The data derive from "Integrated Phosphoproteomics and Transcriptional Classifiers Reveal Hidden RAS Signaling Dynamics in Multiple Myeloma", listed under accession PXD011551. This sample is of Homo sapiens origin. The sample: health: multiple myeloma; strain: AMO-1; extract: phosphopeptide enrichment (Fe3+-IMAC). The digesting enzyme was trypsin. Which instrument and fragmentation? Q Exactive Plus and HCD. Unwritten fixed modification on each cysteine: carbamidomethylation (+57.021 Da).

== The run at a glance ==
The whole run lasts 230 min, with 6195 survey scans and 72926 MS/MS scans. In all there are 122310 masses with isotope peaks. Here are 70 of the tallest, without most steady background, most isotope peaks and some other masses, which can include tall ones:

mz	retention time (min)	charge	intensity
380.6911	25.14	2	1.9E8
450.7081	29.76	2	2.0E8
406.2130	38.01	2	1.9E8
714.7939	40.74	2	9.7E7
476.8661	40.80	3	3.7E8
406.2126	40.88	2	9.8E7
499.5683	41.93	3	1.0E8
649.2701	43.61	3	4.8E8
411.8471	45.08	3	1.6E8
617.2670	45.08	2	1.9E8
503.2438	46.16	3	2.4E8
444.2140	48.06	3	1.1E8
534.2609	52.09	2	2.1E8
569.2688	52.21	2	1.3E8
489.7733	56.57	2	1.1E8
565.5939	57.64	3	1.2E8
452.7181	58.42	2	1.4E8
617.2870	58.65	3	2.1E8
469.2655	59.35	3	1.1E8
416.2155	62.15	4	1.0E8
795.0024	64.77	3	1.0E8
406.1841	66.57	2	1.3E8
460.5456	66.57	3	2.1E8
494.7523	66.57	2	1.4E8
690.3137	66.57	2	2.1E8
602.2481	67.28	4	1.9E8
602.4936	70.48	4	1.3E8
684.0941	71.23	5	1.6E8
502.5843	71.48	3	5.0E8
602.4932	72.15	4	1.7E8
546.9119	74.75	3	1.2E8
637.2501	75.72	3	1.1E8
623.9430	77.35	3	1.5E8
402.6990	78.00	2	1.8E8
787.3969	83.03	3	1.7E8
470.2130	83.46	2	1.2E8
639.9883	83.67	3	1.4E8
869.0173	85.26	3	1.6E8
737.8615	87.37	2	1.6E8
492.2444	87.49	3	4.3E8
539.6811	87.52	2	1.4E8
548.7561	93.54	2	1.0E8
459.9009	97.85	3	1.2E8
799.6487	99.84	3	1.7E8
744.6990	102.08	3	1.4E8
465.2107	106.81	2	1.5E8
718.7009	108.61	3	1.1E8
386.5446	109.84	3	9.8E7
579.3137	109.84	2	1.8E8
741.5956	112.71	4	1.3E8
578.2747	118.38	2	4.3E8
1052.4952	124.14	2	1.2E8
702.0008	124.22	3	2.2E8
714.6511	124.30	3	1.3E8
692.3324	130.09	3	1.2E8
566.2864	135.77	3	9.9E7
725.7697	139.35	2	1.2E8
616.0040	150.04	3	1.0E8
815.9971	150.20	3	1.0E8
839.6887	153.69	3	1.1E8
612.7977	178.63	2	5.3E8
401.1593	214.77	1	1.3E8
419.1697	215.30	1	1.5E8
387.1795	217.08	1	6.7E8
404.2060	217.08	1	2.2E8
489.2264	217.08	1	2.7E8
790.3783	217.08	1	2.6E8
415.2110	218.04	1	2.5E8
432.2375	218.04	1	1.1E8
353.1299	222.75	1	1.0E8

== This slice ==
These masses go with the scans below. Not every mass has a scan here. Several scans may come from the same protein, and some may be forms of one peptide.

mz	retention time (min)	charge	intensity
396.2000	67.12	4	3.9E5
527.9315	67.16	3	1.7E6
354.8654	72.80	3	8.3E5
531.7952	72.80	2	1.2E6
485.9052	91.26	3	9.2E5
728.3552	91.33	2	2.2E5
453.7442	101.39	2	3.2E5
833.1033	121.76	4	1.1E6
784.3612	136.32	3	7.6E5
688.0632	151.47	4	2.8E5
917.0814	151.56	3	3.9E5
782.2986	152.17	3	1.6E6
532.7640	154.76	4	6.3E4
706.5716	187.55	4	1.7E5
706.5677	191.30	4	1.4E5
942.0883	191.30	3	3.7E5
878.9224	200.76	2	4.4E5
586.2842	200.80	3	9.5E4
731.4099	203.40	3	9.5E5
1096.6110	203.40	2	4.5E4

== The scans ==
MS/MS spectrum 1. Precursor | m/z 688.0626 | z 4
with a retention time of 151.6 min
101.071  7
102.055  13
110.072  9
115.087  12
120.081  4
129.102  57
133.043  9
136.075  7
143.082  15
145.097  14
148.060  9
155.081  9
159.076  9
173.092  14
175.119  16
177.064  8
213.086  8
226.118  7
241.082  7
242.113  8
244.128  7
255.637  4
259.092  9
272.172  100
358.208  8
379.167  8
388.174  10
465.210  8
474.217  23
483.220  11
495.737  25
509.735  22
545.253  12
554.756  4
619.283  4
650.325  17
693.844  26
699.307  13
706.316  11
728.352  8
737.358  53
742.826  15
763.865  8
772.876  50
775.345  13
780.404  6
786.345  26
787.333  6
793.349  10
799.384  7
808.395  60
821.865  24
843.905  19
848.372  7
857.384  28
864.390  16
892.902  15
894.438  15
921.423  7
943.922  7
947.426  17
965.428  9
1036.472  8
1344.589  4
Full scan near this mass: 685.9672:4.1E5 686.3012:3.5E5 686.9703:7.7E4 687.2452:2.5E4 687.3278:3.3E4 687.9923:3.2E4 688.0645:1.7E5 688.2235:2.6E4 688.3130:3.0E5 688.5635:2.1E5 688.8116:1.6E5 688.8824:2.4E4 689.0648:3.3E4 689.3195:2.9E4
Assignments: 175.119 is y(1)+ | 272.172 is y(2)+ | 699.307 is y(11)++ | 742.826 is y(12)++ | 786.345 is y(13)++ | 821.865 is y(14)++ | 857.384 is y(15)++ | 892.902 is y(16)++ | 358.208 is b(4)+ | 619.283 is b(6)+ | 706.316 is b(7)+ | 793.349 is b(8)+ | 864.390 is b(9)+ | 965.428 is b(10)+ | 483.220 is b(10)++ | 1036.472 is b(11)+ | 650.325 is y(11)-H3PO4++ | 693.844 is y(12)-H3PO4++ | 737.358 is y(13)-H3PO4++ | 772.876 is y(14)-H3PO4++ | 808.395 is y(15)-H3PO4++ | 848.372 is y(15)-H2O++ | 843.905 is y(16)-H3PO4++ | 894.438 is y(17)-H3PO4++ | 775.345 is b(8)-H2O+ | 388.174 is b(8)-H2O++ | 947.426 is b(10)-H2O+ | 474.217 is b(10)-H2O++ | 509.735 is b(11)-H2O++ | 545.253 is b(12)-H2O++ | 115.087 is internal-AA-CO | 143.082 is internal-AA | 145.097 is internal-AT-CO | 155.081 is internal-AT-H2O | 159.076 is internal-AS | 173.092 is internal-AT | 226.118 is internal-ATA-H2O | 241.082 is internal-EE-H2O | 244.128 is internal-ATA | 259.092 is internal-EE | 102.055 is immonium E | 133.043 is immonium C(cam)
Possible identities:
* KASATCSSATAAASSGLEEWTSRS(+79.97)PR	0.90
Source protein: OTU domain-containing protein 5 (OTUD5, Q96G74)

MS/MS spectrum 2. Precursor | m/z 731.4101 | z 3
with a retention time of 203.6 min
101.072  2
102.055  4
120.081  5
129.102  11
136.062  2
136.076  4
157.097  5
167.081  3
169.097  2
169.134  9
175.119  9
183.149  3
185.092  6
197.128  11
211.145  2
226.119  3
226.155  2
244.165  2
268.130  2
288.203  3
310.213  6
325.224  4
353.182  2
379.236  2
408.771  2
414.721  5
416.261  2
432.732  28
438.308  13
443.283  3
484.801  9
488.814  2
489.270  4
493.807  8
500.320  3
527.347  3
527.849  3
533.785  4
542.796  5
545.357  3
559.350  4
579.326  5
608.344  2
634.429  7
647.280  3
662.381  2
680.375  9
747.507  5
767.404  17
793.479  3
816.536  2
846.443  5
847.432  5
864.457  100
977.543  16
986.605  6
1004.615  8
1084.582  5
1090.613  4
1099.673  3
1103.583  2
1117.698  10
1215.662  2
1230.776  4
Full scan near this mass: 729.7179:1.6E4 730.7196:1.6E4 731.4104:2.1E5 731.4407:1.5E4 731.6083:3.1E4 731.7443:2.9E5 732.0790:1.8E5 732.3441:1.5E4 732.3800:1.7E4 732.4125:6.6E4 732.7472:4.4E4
Assignments: 175.119 is y(1)+ | 288.203 is y(2)+ | 416.261 is y(3)+ | 579.326 is y(4)+ | 680.375 is y(5)+ | 767.404 is y(6)+ | 864.457 is y(7)+ | 432.732 is y(7)++ | 977.543 is y(8)+ | 489.270 is y(8)++ | 226.155 is b(2)+ | 325.224 is b(3)+ | 438.308 is b(4)+ | 634.429 is b(6)+ | 747.507 is b(7)+ | 608.344 is b(11)++ | 846.443 is y(7)-H2O+ | 847.432 is y(7)-NH3+ | 211.145 is b(4)-NH3++ | 816.536 is b(8)-H3PO4+ | 408.771 is b(8)-H3PO4++ | 1004.615 is b(10)-H3PO4+ | 1084.582 is b(10)-H2O+ | 542.796 is b(10)-H2O++ | 1117.698 is b(11)-H3PO4+ | 559.350 is b(11)-H3PO4++ | 1230.776 is b(12)-H3PO4+ | 157.097 is internal-PS-CO | 167.081 is internal-PS-H2O | 169.134 is internal-PV-CO | 185.092 is internal-PS | 197.128 is internal-PV | 310.213 is internal-PVI | 101.072 is immonium Q | 136.076 is immonium Y
Possible identities:
* KPVIPVLS(+79.97)STILPSTYQIR	0.90
* KPVIPVLSS(+79.97)TILPSTYQIR	0.05
Source protein: Phosphoinositide 3-kinase regulatory subunit 4 (PIK3R4, Q99570)

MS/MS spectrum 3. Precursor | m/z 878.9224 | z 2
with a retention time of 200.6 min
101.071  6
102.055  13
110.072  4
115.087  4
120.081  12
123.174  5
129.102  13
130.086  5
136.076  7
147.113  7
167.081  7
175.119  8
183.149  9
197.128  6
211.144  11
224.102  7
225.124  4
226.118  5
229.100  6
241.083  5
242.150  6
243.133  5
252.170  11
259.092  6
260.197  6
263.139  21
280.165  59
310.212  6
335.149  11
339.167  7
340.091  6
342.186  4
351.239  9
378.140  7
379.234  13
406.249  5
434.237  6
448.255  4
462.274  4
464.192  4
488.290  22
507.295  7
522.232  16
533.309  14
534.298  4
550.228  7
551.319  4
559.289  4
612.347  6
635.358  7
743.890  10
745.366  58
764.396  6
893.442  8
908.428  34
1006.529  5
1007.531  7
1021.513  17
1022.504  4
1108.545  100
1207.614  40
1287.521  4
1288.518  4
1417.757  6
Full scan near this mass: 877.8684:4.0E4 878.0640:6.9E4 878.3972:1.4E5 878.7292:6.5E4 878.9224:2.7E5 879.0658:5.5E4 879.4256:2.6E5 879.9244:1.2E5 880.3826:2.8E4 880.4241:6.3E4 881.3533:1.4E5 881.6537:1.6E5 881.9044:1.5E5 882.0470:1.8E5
Assignments: 175.119 is y(1)+ | 335.149 is y(2)+ | 464.192 is y(3)+ | 745.366 is y(6)+ | 908.428 is y(7)+ | 1021.513 is y(8)+ | 1108.545 is y(9)+ | 1207.614 is y(10)+ | 1417.757 is y(12)+ | 340.091 is b(3)+ | 550.228 is b(5)+ | 743.890 is y(13)-H3PO4++ | 339.167 is b(4)-H3PO4+ | 551.319 is b(6)-H3PO4+ | 522.232 is a(5)+ | 183.149 is internal-PL-CO | 211.144 is internal-PL | 225.124 is internal-LE-H2O | 243.133 is internal-LE | 310.212 is internal-PLV | 378.140 is internal-S(+79.97)PL | 102.055 is immonium E | 136.076 is immonium Y
Possible identities:
* ATS(+79.97)PLVSLYPALECR	0.95
Source protein: OTU domain-containing protein 5 (OTUD5, Q96G74)

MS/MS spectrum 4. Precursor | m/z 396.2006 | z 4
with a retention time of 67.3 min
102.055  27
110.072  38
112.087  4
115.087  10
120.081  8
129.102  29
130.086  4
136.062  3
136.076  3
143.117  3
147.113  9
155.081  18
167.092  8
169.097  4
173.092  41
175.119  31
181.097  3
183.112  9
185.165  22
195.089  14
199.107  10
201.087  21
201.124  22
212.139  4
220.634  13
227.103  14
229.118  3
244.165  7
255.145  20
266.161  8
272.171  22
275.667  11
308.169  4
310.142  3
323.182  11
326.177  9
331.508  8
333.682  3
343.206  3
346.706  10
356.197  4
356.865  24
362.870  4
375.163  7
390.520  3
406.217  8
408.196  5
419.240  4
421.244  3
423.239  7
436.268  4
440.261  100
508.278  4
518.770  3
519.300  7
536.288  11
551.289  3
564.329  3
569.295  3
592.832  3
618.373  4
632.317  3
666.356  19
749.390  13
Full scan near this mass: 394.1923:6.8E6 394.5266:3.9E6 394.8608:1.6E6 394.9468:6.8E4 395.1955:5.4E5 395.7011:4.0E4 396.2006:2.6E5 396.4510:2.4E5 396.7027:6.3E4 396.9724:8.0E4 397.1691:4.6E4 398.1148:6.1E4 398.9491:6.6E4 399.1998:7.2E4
Assignments: 175.119 is y(1)+ | 272.171 is y(2)+ | 343.206 is y(3)+ | 440.261 is y(4)+ | 220.634 is y(4)++ | 666.356 is y(6)+ | 333.682 is y(6)++ | 390.520 is y(10)+++ | 201.087 is b(2)+ | 255.145 is y(2)-NH3+ | 423.239 is y(4)-NH3+ | 551.289 is y(5)-H2O+ | 749.390 is y(7)-H3PO4+ | 536.288 is y(10)-H3PO4++ | 592.832 is y(11)-H3PO4++ | 173.092 is a(2)+ | 167.092 is internal-GH-CO | 169.097 is internal-PA | 195.089 is internal-GH | 199.107 is internal-PE-CO | 201.124 is internal-EV-CO | 227.103 is internal-PE | 229.118 is internal-EV | 266.161 is internal-HK | 308.169 is internal-LGH | 323.182 is internal-GHK | 436.268 is internal-LGHK | 102.055 is immonium E | 110.072 is immonium H | 112.087 is immonium R-NH3
Possible identities:
* AEVLGHKT(+79.97)PEPAPR	0.99
Source protein: Septin-9 (SEPTIN9, Q9UHD8)

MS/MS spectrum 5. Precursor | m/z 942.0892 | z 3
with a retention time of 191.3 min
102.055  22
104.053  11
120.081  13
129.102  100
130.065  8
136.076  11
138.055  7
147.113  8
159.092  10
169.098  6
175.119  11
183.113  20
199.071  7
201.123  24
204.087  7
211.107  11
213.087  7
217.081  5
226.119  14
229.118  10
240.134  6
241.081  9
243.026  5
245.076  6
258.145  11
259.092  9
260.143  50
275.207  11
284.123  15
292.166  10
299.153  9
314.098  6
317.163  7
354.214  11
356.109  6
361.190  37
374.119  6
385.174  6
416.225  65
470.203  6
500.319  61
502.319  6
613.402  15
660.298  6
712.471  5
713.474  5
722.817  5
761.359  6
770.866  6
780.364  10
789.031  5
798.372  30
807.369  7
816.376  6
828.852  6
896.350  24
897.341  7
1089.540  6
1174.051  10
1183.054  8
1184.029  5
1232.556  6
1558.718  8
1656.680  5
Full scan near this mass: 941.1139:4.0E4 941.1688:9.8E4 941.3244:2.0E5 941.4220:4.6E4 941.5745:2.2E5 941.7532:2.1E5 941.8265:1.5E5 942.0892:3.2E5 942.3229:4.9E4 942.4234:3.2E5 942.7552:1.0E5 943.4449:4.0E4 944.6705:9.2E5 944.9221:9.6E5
Assignments: 175.119 is y(1)+ | 416.225 is y(4)+ | 896.350 is y(8)+ | 722.817 is y(12)++ | 828.852 is y(14)++ | 260.143 is b(2)+ | 361.190 is b(3)+ | 798.372 is y(8)-H3PO4+ | 1089.540 is y(10)-H3PO4+ | 1558.718 is y(14)-H3PO4+ | 1183.054 is y(22)-H3PO4++ | 1232.556 is b(23)-H3PO4++ | 284.123 is internal-PAD | 385.174 is internal-TPAD | 470.203 is internal-PDWA | 761.359 is internal-PDWAYK | 102.055 is immonium E | 104.053 is immonium M | 120.081 is immonium F | 136.076 is immonium Y | 159.092 is immonium W
Possible identities:
* MKTPADTGFAFPDWAYKPESS(+79.97)PGSR via the M+1 peak	0.80
* MKTPADTGFAFPDWAYKPES(+79.97)SPGSR via the M+1 peak	0.10
Source protein: ETS domain-containing transcription factor ERF (ERF, P50548)

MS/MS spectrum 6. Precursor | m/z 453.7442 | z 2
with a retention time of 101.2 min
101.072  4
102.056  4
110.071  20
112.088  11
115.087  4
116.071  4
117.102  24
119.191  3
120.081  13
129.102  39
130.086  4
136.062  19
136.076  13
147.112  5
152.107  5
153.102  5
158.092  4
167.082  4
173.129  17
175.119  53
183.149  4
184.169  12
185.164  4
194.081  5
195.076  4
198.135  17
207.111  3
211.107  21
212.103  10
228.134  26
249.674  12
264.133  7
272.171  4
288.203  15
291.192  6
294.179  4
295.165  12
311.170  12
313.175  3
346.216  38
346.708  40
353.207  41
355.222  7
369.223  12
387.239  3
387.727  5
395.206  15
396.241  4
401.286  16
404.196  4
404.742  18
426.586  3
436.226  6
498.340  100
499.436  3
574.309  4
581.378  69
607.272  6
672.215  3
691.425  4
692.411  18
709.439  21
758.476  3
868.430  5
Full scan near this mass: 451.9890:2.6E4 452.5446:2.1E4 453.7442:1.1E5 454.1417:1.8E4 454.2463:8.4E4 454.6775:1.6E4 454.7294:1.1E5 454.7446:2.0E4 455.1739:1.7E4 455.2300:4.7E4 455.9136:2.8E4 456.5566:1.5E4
Assignments: 175.119 is y(1)+ | 288.203 is y(2)+ | 401.286 is y(3)+ | 498.340 is y(4)+ | 249.674 is y(4)++ | 228.134 is b(2)+ | 158.092 is y(1)-NH3+ | 581.378 is y(5)-H3PO4+ | 291.192 is y(5)-H3PO4++ | 709.439 is y(6)-H3PO4+ | 355.222 is y(6)-H3PO4++ | 395.206 is y(6)-H2O++ | 211.107 is b(2)-NH3+ | 311.170 is b(3)-H3PO4+ | 101.072 is immonium Q | 112.088 is immonium R-NH3
Possible identities:
* VQT(+79.97)PLLR	0.99
Source protein: Septin-9 (SEPTIN9, Q9UHD8)

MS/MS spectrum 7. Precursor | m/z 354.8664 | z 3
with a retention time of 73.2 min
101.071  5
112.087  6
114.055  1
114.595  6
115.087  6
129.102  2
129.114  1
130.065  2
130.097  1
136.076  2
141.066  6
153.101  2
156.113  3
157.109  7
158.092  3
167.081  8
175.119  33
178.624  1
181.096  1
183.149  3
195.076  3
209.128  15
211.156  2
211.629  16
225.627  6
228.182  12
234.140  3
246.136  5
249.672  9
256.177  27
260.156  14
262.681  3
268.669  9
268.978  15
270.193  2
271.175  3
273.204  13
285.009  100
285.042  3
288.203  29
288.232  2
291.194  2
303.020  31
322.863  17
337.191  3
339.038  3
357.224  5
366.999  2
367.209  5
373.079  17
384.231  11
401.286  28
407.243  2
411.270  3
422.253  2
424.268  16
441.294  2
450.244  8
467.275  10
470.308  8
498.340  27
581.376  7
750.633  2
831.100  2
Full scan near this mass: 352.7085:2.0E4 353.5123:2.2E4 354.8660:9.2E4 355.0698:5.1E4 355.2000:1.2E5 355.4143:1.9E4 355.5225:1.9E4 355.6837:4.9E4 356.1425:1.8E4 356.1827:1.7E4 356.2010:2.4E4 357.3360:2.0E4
Against scan 6, the neutral mass is about 156.10 Da heavier. Shared peaks include that scan's y(1)+, y(2)+, y(3)+, y(4)+ and y(4)++. Shifted by that mass: that scan's b(2)+ to 384.231 (b(3)+ here).
Assignments: 175.119 is y(1)+ | 288.203 is y(2)+ | 401.286 is y(3)+ | 498.340 is y(4)+ | 249.672 is y(4)++ | 256.177 is b(2)+ | 384.231 is b(3)+ | 157.109 is y(1)-H2O+ | 158.092 is y(1)-NH3+ | 270.193 is y(2)-H2O+ | 271.175 is y(2)-NH3+ | 581.376 is y(5)-H3PO4+ | 291.194 is y(5)-H3PO4++ | 367.209 is b(3)-NH3+ | 467.275 is b(4)-H3PO4+ | 234.140 is b(4)-H3PO4++ | 129.114 is a(1)+ | 228.182 is a(2)+ | 101.071 is immonium Q | 112.087 is immonium R-NH3
Possible identities:
* RVQT(+79.97)PLLR	0.99
Source protein: Septin-9 (SEPTIN9, Q9UHD8)

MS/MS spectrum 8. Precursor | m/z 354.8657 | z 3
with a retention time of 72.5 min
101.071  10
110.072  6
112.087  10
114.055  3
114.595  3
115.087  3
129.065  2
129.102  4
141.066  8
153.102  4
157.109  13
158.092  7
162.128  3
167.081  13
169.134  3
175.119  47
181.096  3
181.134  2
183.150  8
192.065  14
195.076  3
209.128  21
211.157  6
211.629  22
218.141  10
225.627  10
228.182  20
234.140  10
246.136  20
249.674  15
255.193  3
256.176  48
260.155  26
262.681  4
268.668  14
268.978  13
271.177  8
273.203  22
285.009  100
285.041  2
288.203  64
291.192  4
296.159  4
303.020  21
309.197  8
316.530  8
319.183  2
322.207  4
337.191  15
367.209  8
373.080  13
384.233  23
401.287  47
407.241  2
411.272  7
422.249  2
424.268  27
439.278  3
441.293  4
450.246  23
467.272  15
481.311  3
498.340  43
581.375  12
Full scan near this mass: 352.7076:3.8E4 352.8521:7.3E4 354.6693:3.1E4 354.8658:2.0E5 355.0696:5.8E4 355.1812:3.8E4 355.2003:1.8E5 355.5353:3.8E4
Same precursor as scan 7. The peaks in common include that scan's b(2)+, b(3)+, y(1)+, y(2)+, y(3)+, y(4)+ and y(4)++.
Assignments: 175.119 is y(1)+ | 288.203 is y(2)+ | 401.287 is y(3)+ | 498.340 is y(4)+ | 249.674 is y(4)++ | 256.176 is b(2)+ | 384.233 is b(3)+ | 157.109 is y(1)-H2O+ | 158.092 is y(1)-NH3+ | 271.177 is y(2)-NH3+ | 481.311 is y(4)-NH3+ | 581.375 is y(5)-H3PO4+ | 291.192 is y(5)-H3PO4++ | 367.209 is b(3)-NH3+ | 467.272 is b(4)-H3PO4+ | 234.140 is b(4)-H3PO4++ | 228.182 is a(2)+ | 322.207 is parent-H3PO4+++ | 101.071 is immonium Q | 112.087 is immonium R-NH3
Possible identities:
* RVQT(+79.97)PLLR	0.99
Source protein: Septin-9 (SEPTIN9, Q9UHD8)

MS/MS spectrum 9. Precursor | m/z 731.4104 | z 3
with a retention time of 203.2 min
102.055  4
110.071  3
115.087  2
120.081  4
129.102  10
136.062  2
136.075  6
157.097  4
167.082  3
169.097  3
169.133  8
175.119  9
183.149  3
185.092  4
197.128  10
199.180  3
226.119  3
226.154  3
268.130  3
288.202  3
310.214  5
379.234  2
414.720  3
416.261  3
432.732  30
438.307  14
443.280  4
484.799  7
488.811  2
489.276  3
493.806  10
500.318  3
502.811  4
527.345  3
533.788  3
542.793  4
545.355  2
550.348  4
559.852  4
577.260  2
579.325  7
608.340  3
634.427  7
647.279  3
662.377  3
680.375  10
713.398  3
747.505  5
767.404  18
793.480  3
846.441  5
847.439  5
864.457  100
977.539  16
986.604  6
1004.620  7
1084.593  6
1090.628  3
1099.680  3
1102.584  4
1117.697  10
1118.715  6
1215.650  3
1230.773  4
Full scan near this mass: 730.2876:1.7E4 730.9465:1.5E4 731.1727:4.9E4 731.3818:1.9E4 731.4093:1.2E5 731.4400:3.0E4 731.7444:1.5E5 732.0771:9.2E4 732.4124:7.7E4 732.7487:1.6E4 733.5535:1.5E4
The same precursor as scan 2 and at about the same time. Shared peaks include that scan's y(3)+, y(4)+, y(5)+, y(6)+, y(7)+, y(7)++, y(8)+ and y(8)++.
Assignments: 175.119 is y(1)+ | 288.202 is y(2)+ | 416.261 is y(3)+ | 579.325 is y(4)+ | 680.375 is y(5)+ | 767.404 is y(6)+ | 864.457 is y(7)+ | 432.732 is y(7)++ | 977.539 is y(8)+ | 489.276 is y(8)++ | 1090.628 is y(9)+ | 226.154 is b(2)+ | 438.307 is b(4)+ | 634.427 is b(6)+ | 747.505 is b(7)+ | 1102.584 is b(10)+ | 608.340 is b(11)++ | 846.441 is y(7)-H2O+ | 847.439 is y(7)-NH3+ | 1004.620 is b(10)-H3PO4+ | 502.811 is b(10)-H3PO4++ | 542.793 is b(10)-H2O++ | 1117.697 is b(11)-H3PO4+ | 1230.773 is b(12)-H3PO4+ | 157.097 is internal-PS-CO | 167.082 is internal-PS-H2O | 169.133 is internal-PV-CO | 185.092 is internal-PS | 197.128 is internal-PV | 310.214 is internal-PVI | 577.260 is internal-PSTYQ | 136.075 is immonium Y
Possible identities:
* KPVIPVLS(+79.97)STILPSTYQIR	0.70
* KPVIPVLSS(+79.97)TILPSTYQIR	0.25
Source protein: Phosphoinositide 3-kinase regulatory subunit 4 (PIK3R4, Q99570)

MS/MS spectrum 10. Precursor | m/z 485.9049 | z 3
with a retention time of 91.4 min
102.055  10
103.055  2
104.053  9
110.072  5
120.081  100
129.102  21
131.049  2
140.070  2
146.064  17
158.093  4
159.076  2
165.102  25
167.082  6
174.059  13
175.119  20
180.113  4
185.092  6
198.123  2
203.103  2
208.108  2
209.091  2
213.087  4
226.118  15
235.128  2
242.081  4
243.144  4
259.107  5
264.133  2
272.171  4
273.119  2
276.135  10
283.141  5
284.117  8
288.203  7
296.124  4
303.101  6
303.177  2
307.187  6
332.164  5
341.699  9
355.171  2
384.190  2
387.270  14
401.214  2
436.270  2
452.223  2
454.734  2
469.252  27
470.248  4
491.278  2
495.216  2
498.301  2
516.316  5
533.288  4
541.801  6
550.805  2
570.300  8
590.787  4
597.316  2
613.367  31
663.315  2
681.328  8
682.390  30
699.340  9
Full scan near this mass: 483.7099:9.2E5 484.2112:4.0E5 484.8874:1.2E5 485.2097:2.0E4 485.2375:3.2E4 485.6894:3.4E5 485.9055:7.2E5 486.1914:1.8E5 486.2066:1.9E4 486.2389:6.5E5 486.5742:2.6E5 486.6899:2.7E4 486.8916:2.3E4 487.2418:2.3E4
Assignments: 175.119 is y(1)+ | 288.203 is y(2)+ | 387.270 is y(3)+ | 516.316 is y(4)+ | 613.367 is y(5)+ | 307.187 is y(5)++ | 454.734 is y(7)++ | 590.787 is y(10)++ | 276.135 is b(2)+ | 158.093 is y(1)-NH3+ | 498.301 is y(4)-H2O+ | 682.390 is y(6)-H3PO4+ | 341.699 is y(6)-H3PO4++ | 491.278 is y(9)-H3PO4++ | 541.801 is y(10)-H3PO4++ | 259.107 is b(2)-NH3+ | 159.076 is internal-TG | 243.144 is internal-NK | 273.119 is internal-TGN | 401.214 is internal-TGNK | 102.055 is immonium E | 120.081 is immonium F
Possible identities:
* FQTGNKS(+79.97)PEVLR	0.99
Source protein: Chloride channel CLIC-like protein 1 (CLCC1, Q96S66)

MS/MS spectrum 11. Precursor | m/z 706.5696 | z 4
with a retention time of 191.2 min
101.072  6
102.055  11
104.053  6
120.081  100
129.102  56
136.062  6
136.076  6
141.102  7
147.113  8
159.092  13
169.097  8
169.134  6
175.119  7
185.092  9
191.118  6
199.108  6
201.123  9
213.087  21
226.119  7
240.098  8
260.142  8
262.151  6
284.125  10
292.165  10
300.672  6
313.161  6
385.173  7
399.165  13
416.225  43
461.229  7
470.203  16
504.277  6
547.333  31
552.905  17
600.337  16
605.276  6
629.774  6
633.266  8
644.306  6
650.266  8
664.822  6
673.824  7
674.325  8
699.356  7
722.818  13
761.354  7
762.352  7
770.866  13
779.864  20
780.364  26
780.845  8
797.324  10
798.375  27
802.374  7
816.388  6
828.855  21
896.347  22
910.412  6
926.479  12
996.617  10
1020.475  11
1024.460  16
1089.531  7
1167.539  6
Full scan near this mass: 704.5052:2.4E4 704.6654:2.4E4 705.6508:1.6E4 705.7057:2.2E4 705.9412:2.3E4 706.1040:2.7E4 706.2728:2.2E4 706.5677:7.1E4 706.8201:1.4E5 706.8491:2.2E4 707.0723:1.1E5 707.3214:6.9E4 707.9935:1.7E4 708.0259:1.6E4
Assignments: 175.119 is y(1)+ | 262.151 is y(2)+ | 416.225 is y(4)+ | 896.347 is y(8)+ | 629.774 is y(11)++ | 722.818 is y(12)++ | 828.855 is y(14)++ | 552.905 is y(14)+++ | 260.142 is b(2)+ | 644.306 is b(6)+ | 802.374 is b(8)+ | 1020.475 is b(10)+ | 1167.539 is b(11)+ | 798.375 is y(8)-H3PO4+ | 926.479 is y(9)-H3PO4+ | 1089.531 is y(10)-H3PO4+ | 673.824 is y(12)-H3PO4++ | 779.864 is y(14)-H3PO4++ | 141.102 is internal-PA-CO | 169.097 is internal-PA | 185.092 is internal-PD-CO | 199.108 is internal-TP | 213.087 is internal-PD | 284.125 is internal-PAD | 292.165 is internal-YK | 385.173 is internal-TPAD | 399.165 is internal-PDW | 470.203 is internal-PDWA | 633.266 is internal-PDWAY | 102.055 is immonium E | 104.053 is immonium M | 120.081 is immonium F | 136.076 is immonium Y | 159.092 is immonium W | 674.325 is y(12)-H3PO4++ isotope | 780.364 is y(14)-H3PO4++ isotope
Possible identities:
* MKTPADTGFAFPDWAYKPESS(+79.97)PGSR	0.75
* MKTPADTGFAFPDWAYKPES(+79.97)SPGSR	0.20
Source protein: ETS domain-containing transcription factor ERF (ERF, P50548)

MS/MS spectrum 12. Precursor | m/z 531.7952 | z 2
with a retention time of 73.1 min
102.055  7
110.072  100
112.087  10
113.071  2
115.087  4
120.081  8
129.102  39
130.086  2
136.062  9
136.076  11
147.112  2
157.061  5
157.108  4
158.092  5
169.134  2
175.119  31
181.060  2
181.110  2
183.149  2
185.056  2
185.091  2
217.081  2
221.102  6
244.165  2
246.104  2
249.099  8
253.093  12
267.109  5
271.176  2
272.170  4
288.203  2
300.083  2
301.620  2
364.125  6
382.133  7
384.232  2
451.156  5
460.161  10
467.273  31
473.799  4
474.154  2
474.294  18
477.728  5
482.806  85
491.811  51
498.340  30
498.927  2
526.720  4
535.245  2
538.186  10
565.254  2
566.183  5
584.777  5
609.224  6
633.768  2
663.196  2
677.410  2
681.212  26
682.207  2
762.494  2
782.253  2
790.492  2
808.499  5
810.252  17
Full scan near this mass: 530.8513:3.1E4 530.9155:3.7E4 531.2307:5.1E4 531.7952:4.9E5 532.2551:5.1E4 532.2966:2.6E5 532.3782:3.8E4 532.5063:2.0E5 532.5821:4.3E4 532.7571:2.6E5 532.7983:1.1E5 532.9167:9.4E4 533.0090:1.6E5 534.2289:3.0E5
Same neutral mass as scan 8, in a different charge state. The peaks in common include scan 8's b(3)+, y(1)+, y(2)+ and y(4)+.
Assignments: 175.119 is y(1)+ | 288.203 is y(2)+ | 498.340 is y(4)+ | 384.232 is b(3)+ | 565.254 is b(4)+ | 157.108 is y(1)-H2O+ | 158.092 is y(1)-NH3+ | 271.176 is y(2)-NH3+ | 808.499 is y(7)-H3PO4+ | 467.273 is b(4)-H3PO4+ | 677.410 is b(6)-H3PO4+ | 790.492 is b(7)-H3PO4+ | 482.806 is parent-H3PO4++ | 112.087 is immonium R-NH3
Possible identities:
* RVQT(+79.97)PLLR	0.99
Source protein: Septin-9 (SEPTIN9, Q9UHD8)

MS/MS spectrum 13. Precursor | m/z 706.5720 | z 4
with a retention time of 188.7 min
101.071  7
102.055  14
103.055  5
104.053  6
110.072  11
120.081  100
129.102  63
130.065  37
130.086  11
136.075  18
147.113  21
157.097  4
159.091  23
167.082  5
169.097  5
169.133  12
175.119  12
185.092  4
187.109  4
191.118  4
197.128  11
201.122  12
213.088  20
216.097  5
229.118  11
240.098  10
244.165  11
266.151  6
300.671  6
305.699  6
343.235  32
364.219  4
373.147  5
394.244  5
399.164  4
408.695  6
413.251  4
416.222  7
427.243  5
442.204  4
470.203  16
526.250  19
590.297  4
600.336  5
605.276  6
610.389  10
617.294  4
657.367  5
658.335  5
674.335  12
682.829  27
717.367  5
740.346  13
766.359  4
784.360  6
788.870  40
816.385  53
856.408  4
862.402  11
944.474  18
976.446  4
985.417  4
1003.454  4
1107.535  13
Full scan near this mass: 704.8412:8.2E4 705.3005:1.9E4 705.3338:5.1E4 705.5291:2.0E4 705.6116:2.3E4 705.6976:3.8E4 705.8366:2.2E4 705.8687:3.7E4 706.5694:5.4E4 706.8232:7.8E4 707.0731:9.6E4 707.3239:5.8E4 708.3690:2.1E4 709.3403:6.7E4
Assignments: 175.119 is y(1)+ | 416.222 is y(4)+ | 590.297 is y(6)+ | 816.385 is y(8)+ | 408.695 is y(8)++ | 944.474 is y(9)+ | 1107.535 is y(10)+ | 682.829 is y(12)++ | 740.346 is y(13)++ | 788.870 is y(14)++ | 526.250 is y(14)+++ | 862.402 is y(15)++ | 784.360 is b(8)-H3PO4+ | 157.097 is internal-SP-CO | 167.082 is internal-SP-H2O | 169.097 is internal-PA | 185.092 is internal-SP | 213.088 is internal-PD | 373.147 is internal-DWA | 399.164 is internal-PDW | 470.203 is internal-PDWA | 102.055 is immonium E | 104.053 is immonium M | 120.081 is immonium F | 136.075 is immonium Y | 159.091 is immonium W
Possible identities:
* MKT(+79.97)PADTGFAFPDWAYKPESSPGSR	0.75
* MKTPADT(+79.97)GFAFPDWAYKPESSPGSR	0.15
Source protein: ETS domain-containing transcription factor ERF (ERF, P50548)

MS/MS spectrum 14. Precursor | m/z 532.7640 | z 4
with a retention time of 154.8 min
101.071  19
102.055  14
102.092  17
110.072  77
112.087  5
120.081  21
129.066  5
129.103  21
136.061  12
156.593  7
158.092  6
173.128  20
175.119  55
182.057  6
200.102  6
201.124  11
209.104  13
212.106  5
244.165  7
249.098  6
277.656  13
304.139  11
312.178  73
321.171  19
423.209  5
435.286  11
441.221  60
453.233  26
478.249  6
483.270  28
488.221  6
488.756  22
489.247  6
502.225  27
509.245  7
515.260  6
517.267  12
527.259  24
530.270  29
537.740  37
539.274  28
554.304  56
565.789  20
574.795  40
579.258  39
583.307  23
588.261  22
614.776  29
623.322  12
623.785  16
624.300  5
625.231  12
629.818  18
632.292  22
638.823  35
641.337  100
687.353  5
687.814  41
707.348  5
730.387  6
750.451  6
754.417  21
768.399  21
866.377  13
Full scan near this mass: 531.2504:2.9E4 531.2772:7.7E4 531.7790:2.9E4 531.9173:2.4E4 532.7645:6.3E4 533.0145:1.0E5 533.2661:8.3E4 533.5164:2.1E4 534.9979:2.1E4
Assignments: 175.119 is y(1)+ | 312.178 is y(2)+ | 156.593 is y(2)++ | 441.221 is y(3)+ | 554.304 is y(4)+ | 277.656 is y(4)++ | 641.337 is y(5)+ | 321.171 is y(5)++ | 754.417 is y(6)+ | 625.231 is b(5)+ | 866.377 is b(7)+ | 502.225 is b(8)++ | 537.740 is b(9)++ | 588.261 is b(10)++ | 623.785 is b(11)++ | 687.814 is b(12)++ | 158.092 is y(1)-NH3+ | 423.209 is y(3)-H2O+ | 212.106 is y(3)-H2O++ | 623.322 is y(5)-H2O+ | 687.353 is y(12)-NH3++ | 527.259 is b(5)-H3PO4+ | 768.399 is b(7)-H3PO4+ | 453.233 is b(8)-H3PO4++ | 488.756 is b(9)-H3PO4++ | 539.274 is b(10)-H3PO4++ | 579.258 is b(10)-H2O++ | 574.795 is b(11)-H3PO4++ | 614.776 is b(11)-H2O++ | 638.823 is b(12)-H3PO4++ | 173.128 is internal-LS-CO | 200.102 is internal-AQ | 201.124 is internal-LS | 209.104 is internal-HA | 101.071 is immonium Q | 102.055 is immonium E | 110.072 is immonium H | 112.087 is immonium R-NH3
Possible identities:
* RVS(+79.97)SDLQHATAQLSLEHR	0.55
* RVSS(+79.97)DLQHATAQLSLEHR	0.45
Source protein: ETS domain-containing transcription factor ERF (ERF, P50548)

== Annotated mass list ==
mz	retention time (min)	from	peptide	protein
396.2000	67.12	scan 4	AEVLGHKT(+79.97)PEPAPR	SEPTIN9
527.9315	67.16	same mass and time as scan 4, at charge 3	AEVLGHKT(+79.97)PEPAPR	SEPTIN9
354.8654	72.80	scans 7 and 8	RVQT(+79.97)PLLR	SEPTIN9
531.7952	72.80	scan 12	RVQT(+79.97)PLLR	SEPTIN9
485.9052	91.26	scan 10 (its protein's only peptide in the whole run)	FQTGNKS(+79.97)PEVLR	CLCC1 (rests on one peptide)
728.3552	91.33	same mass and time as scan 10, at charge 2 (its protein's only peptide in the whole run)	FQTGNKS(+79.97)PEVLR	CLCC1 (rests on one peptide)
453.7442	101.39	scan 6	VQT(+79.97)PLLR	SEPTIN9
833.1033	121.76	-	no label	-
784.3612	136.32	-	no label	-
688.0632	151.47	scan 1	KASATCSSATAAASSGLEEWTSRS(+79.97)PR	OTUD5
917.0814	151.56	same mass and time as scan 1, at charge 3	KASATCSSATAAASSGLEEWTSRS(+79.97)PR	OTUD5
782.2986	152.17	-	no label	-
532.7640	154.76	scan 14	RVS(+79.97)SDLQHATAQLSLEHR (site uncertain)	ERF
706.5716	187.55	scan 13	MKT(+79.97)PADTGFAFPDWAYKPESSPGSR (site uncertain)	ERF
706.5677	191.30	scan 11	MKTPADTGFAFPDWAYKPESS(+79.97)PGSR (site uncertain)	ERF
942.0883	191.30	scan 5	MKTPADTGFAFPDWAYKPESS(+79.97)PGSR via the M+1 peak (site uncertain)	ERF
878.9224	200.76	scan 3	ATS(+79.97)PLVSLYPALECR	OTUD5
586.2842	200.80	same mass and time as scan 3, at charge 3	ATS(+79.97)PLVSLYPALECR	OTUD5
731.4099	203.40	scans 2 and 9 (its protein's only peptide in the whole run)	KPVIPVLS(+79.97)STILPSTYQIR (site uncertain)	PIK3R4 (rests on one peptide)
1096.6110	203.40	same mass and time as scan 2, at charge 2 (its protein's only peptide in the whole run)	KPVIPVLS(+79.97)STILPSTYQIR (site uncertain)	PIK3R4 (rests on one peptide)

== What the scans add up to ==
- Scans 1 and 3: 2 peptides of OTU domain-containing protein 5 (OTUD5, Q96G74). These scans cover residues 429-454 and 506-520 of its 571 residues.
- Scans 4, 6, 7, 8 and 12: 3 peptides of Septin-9 (SEPTIN9, Q9UHD8). These scans cover residues 46-53 and 135-148 of its 586 residues.
- Scans 5, 11, 13 and 14: 2 peptides of ETS domain-containing transcription factor ERF (ERF, P50548). These scans cover residues 1-25 and 529-546 of its 548 residues.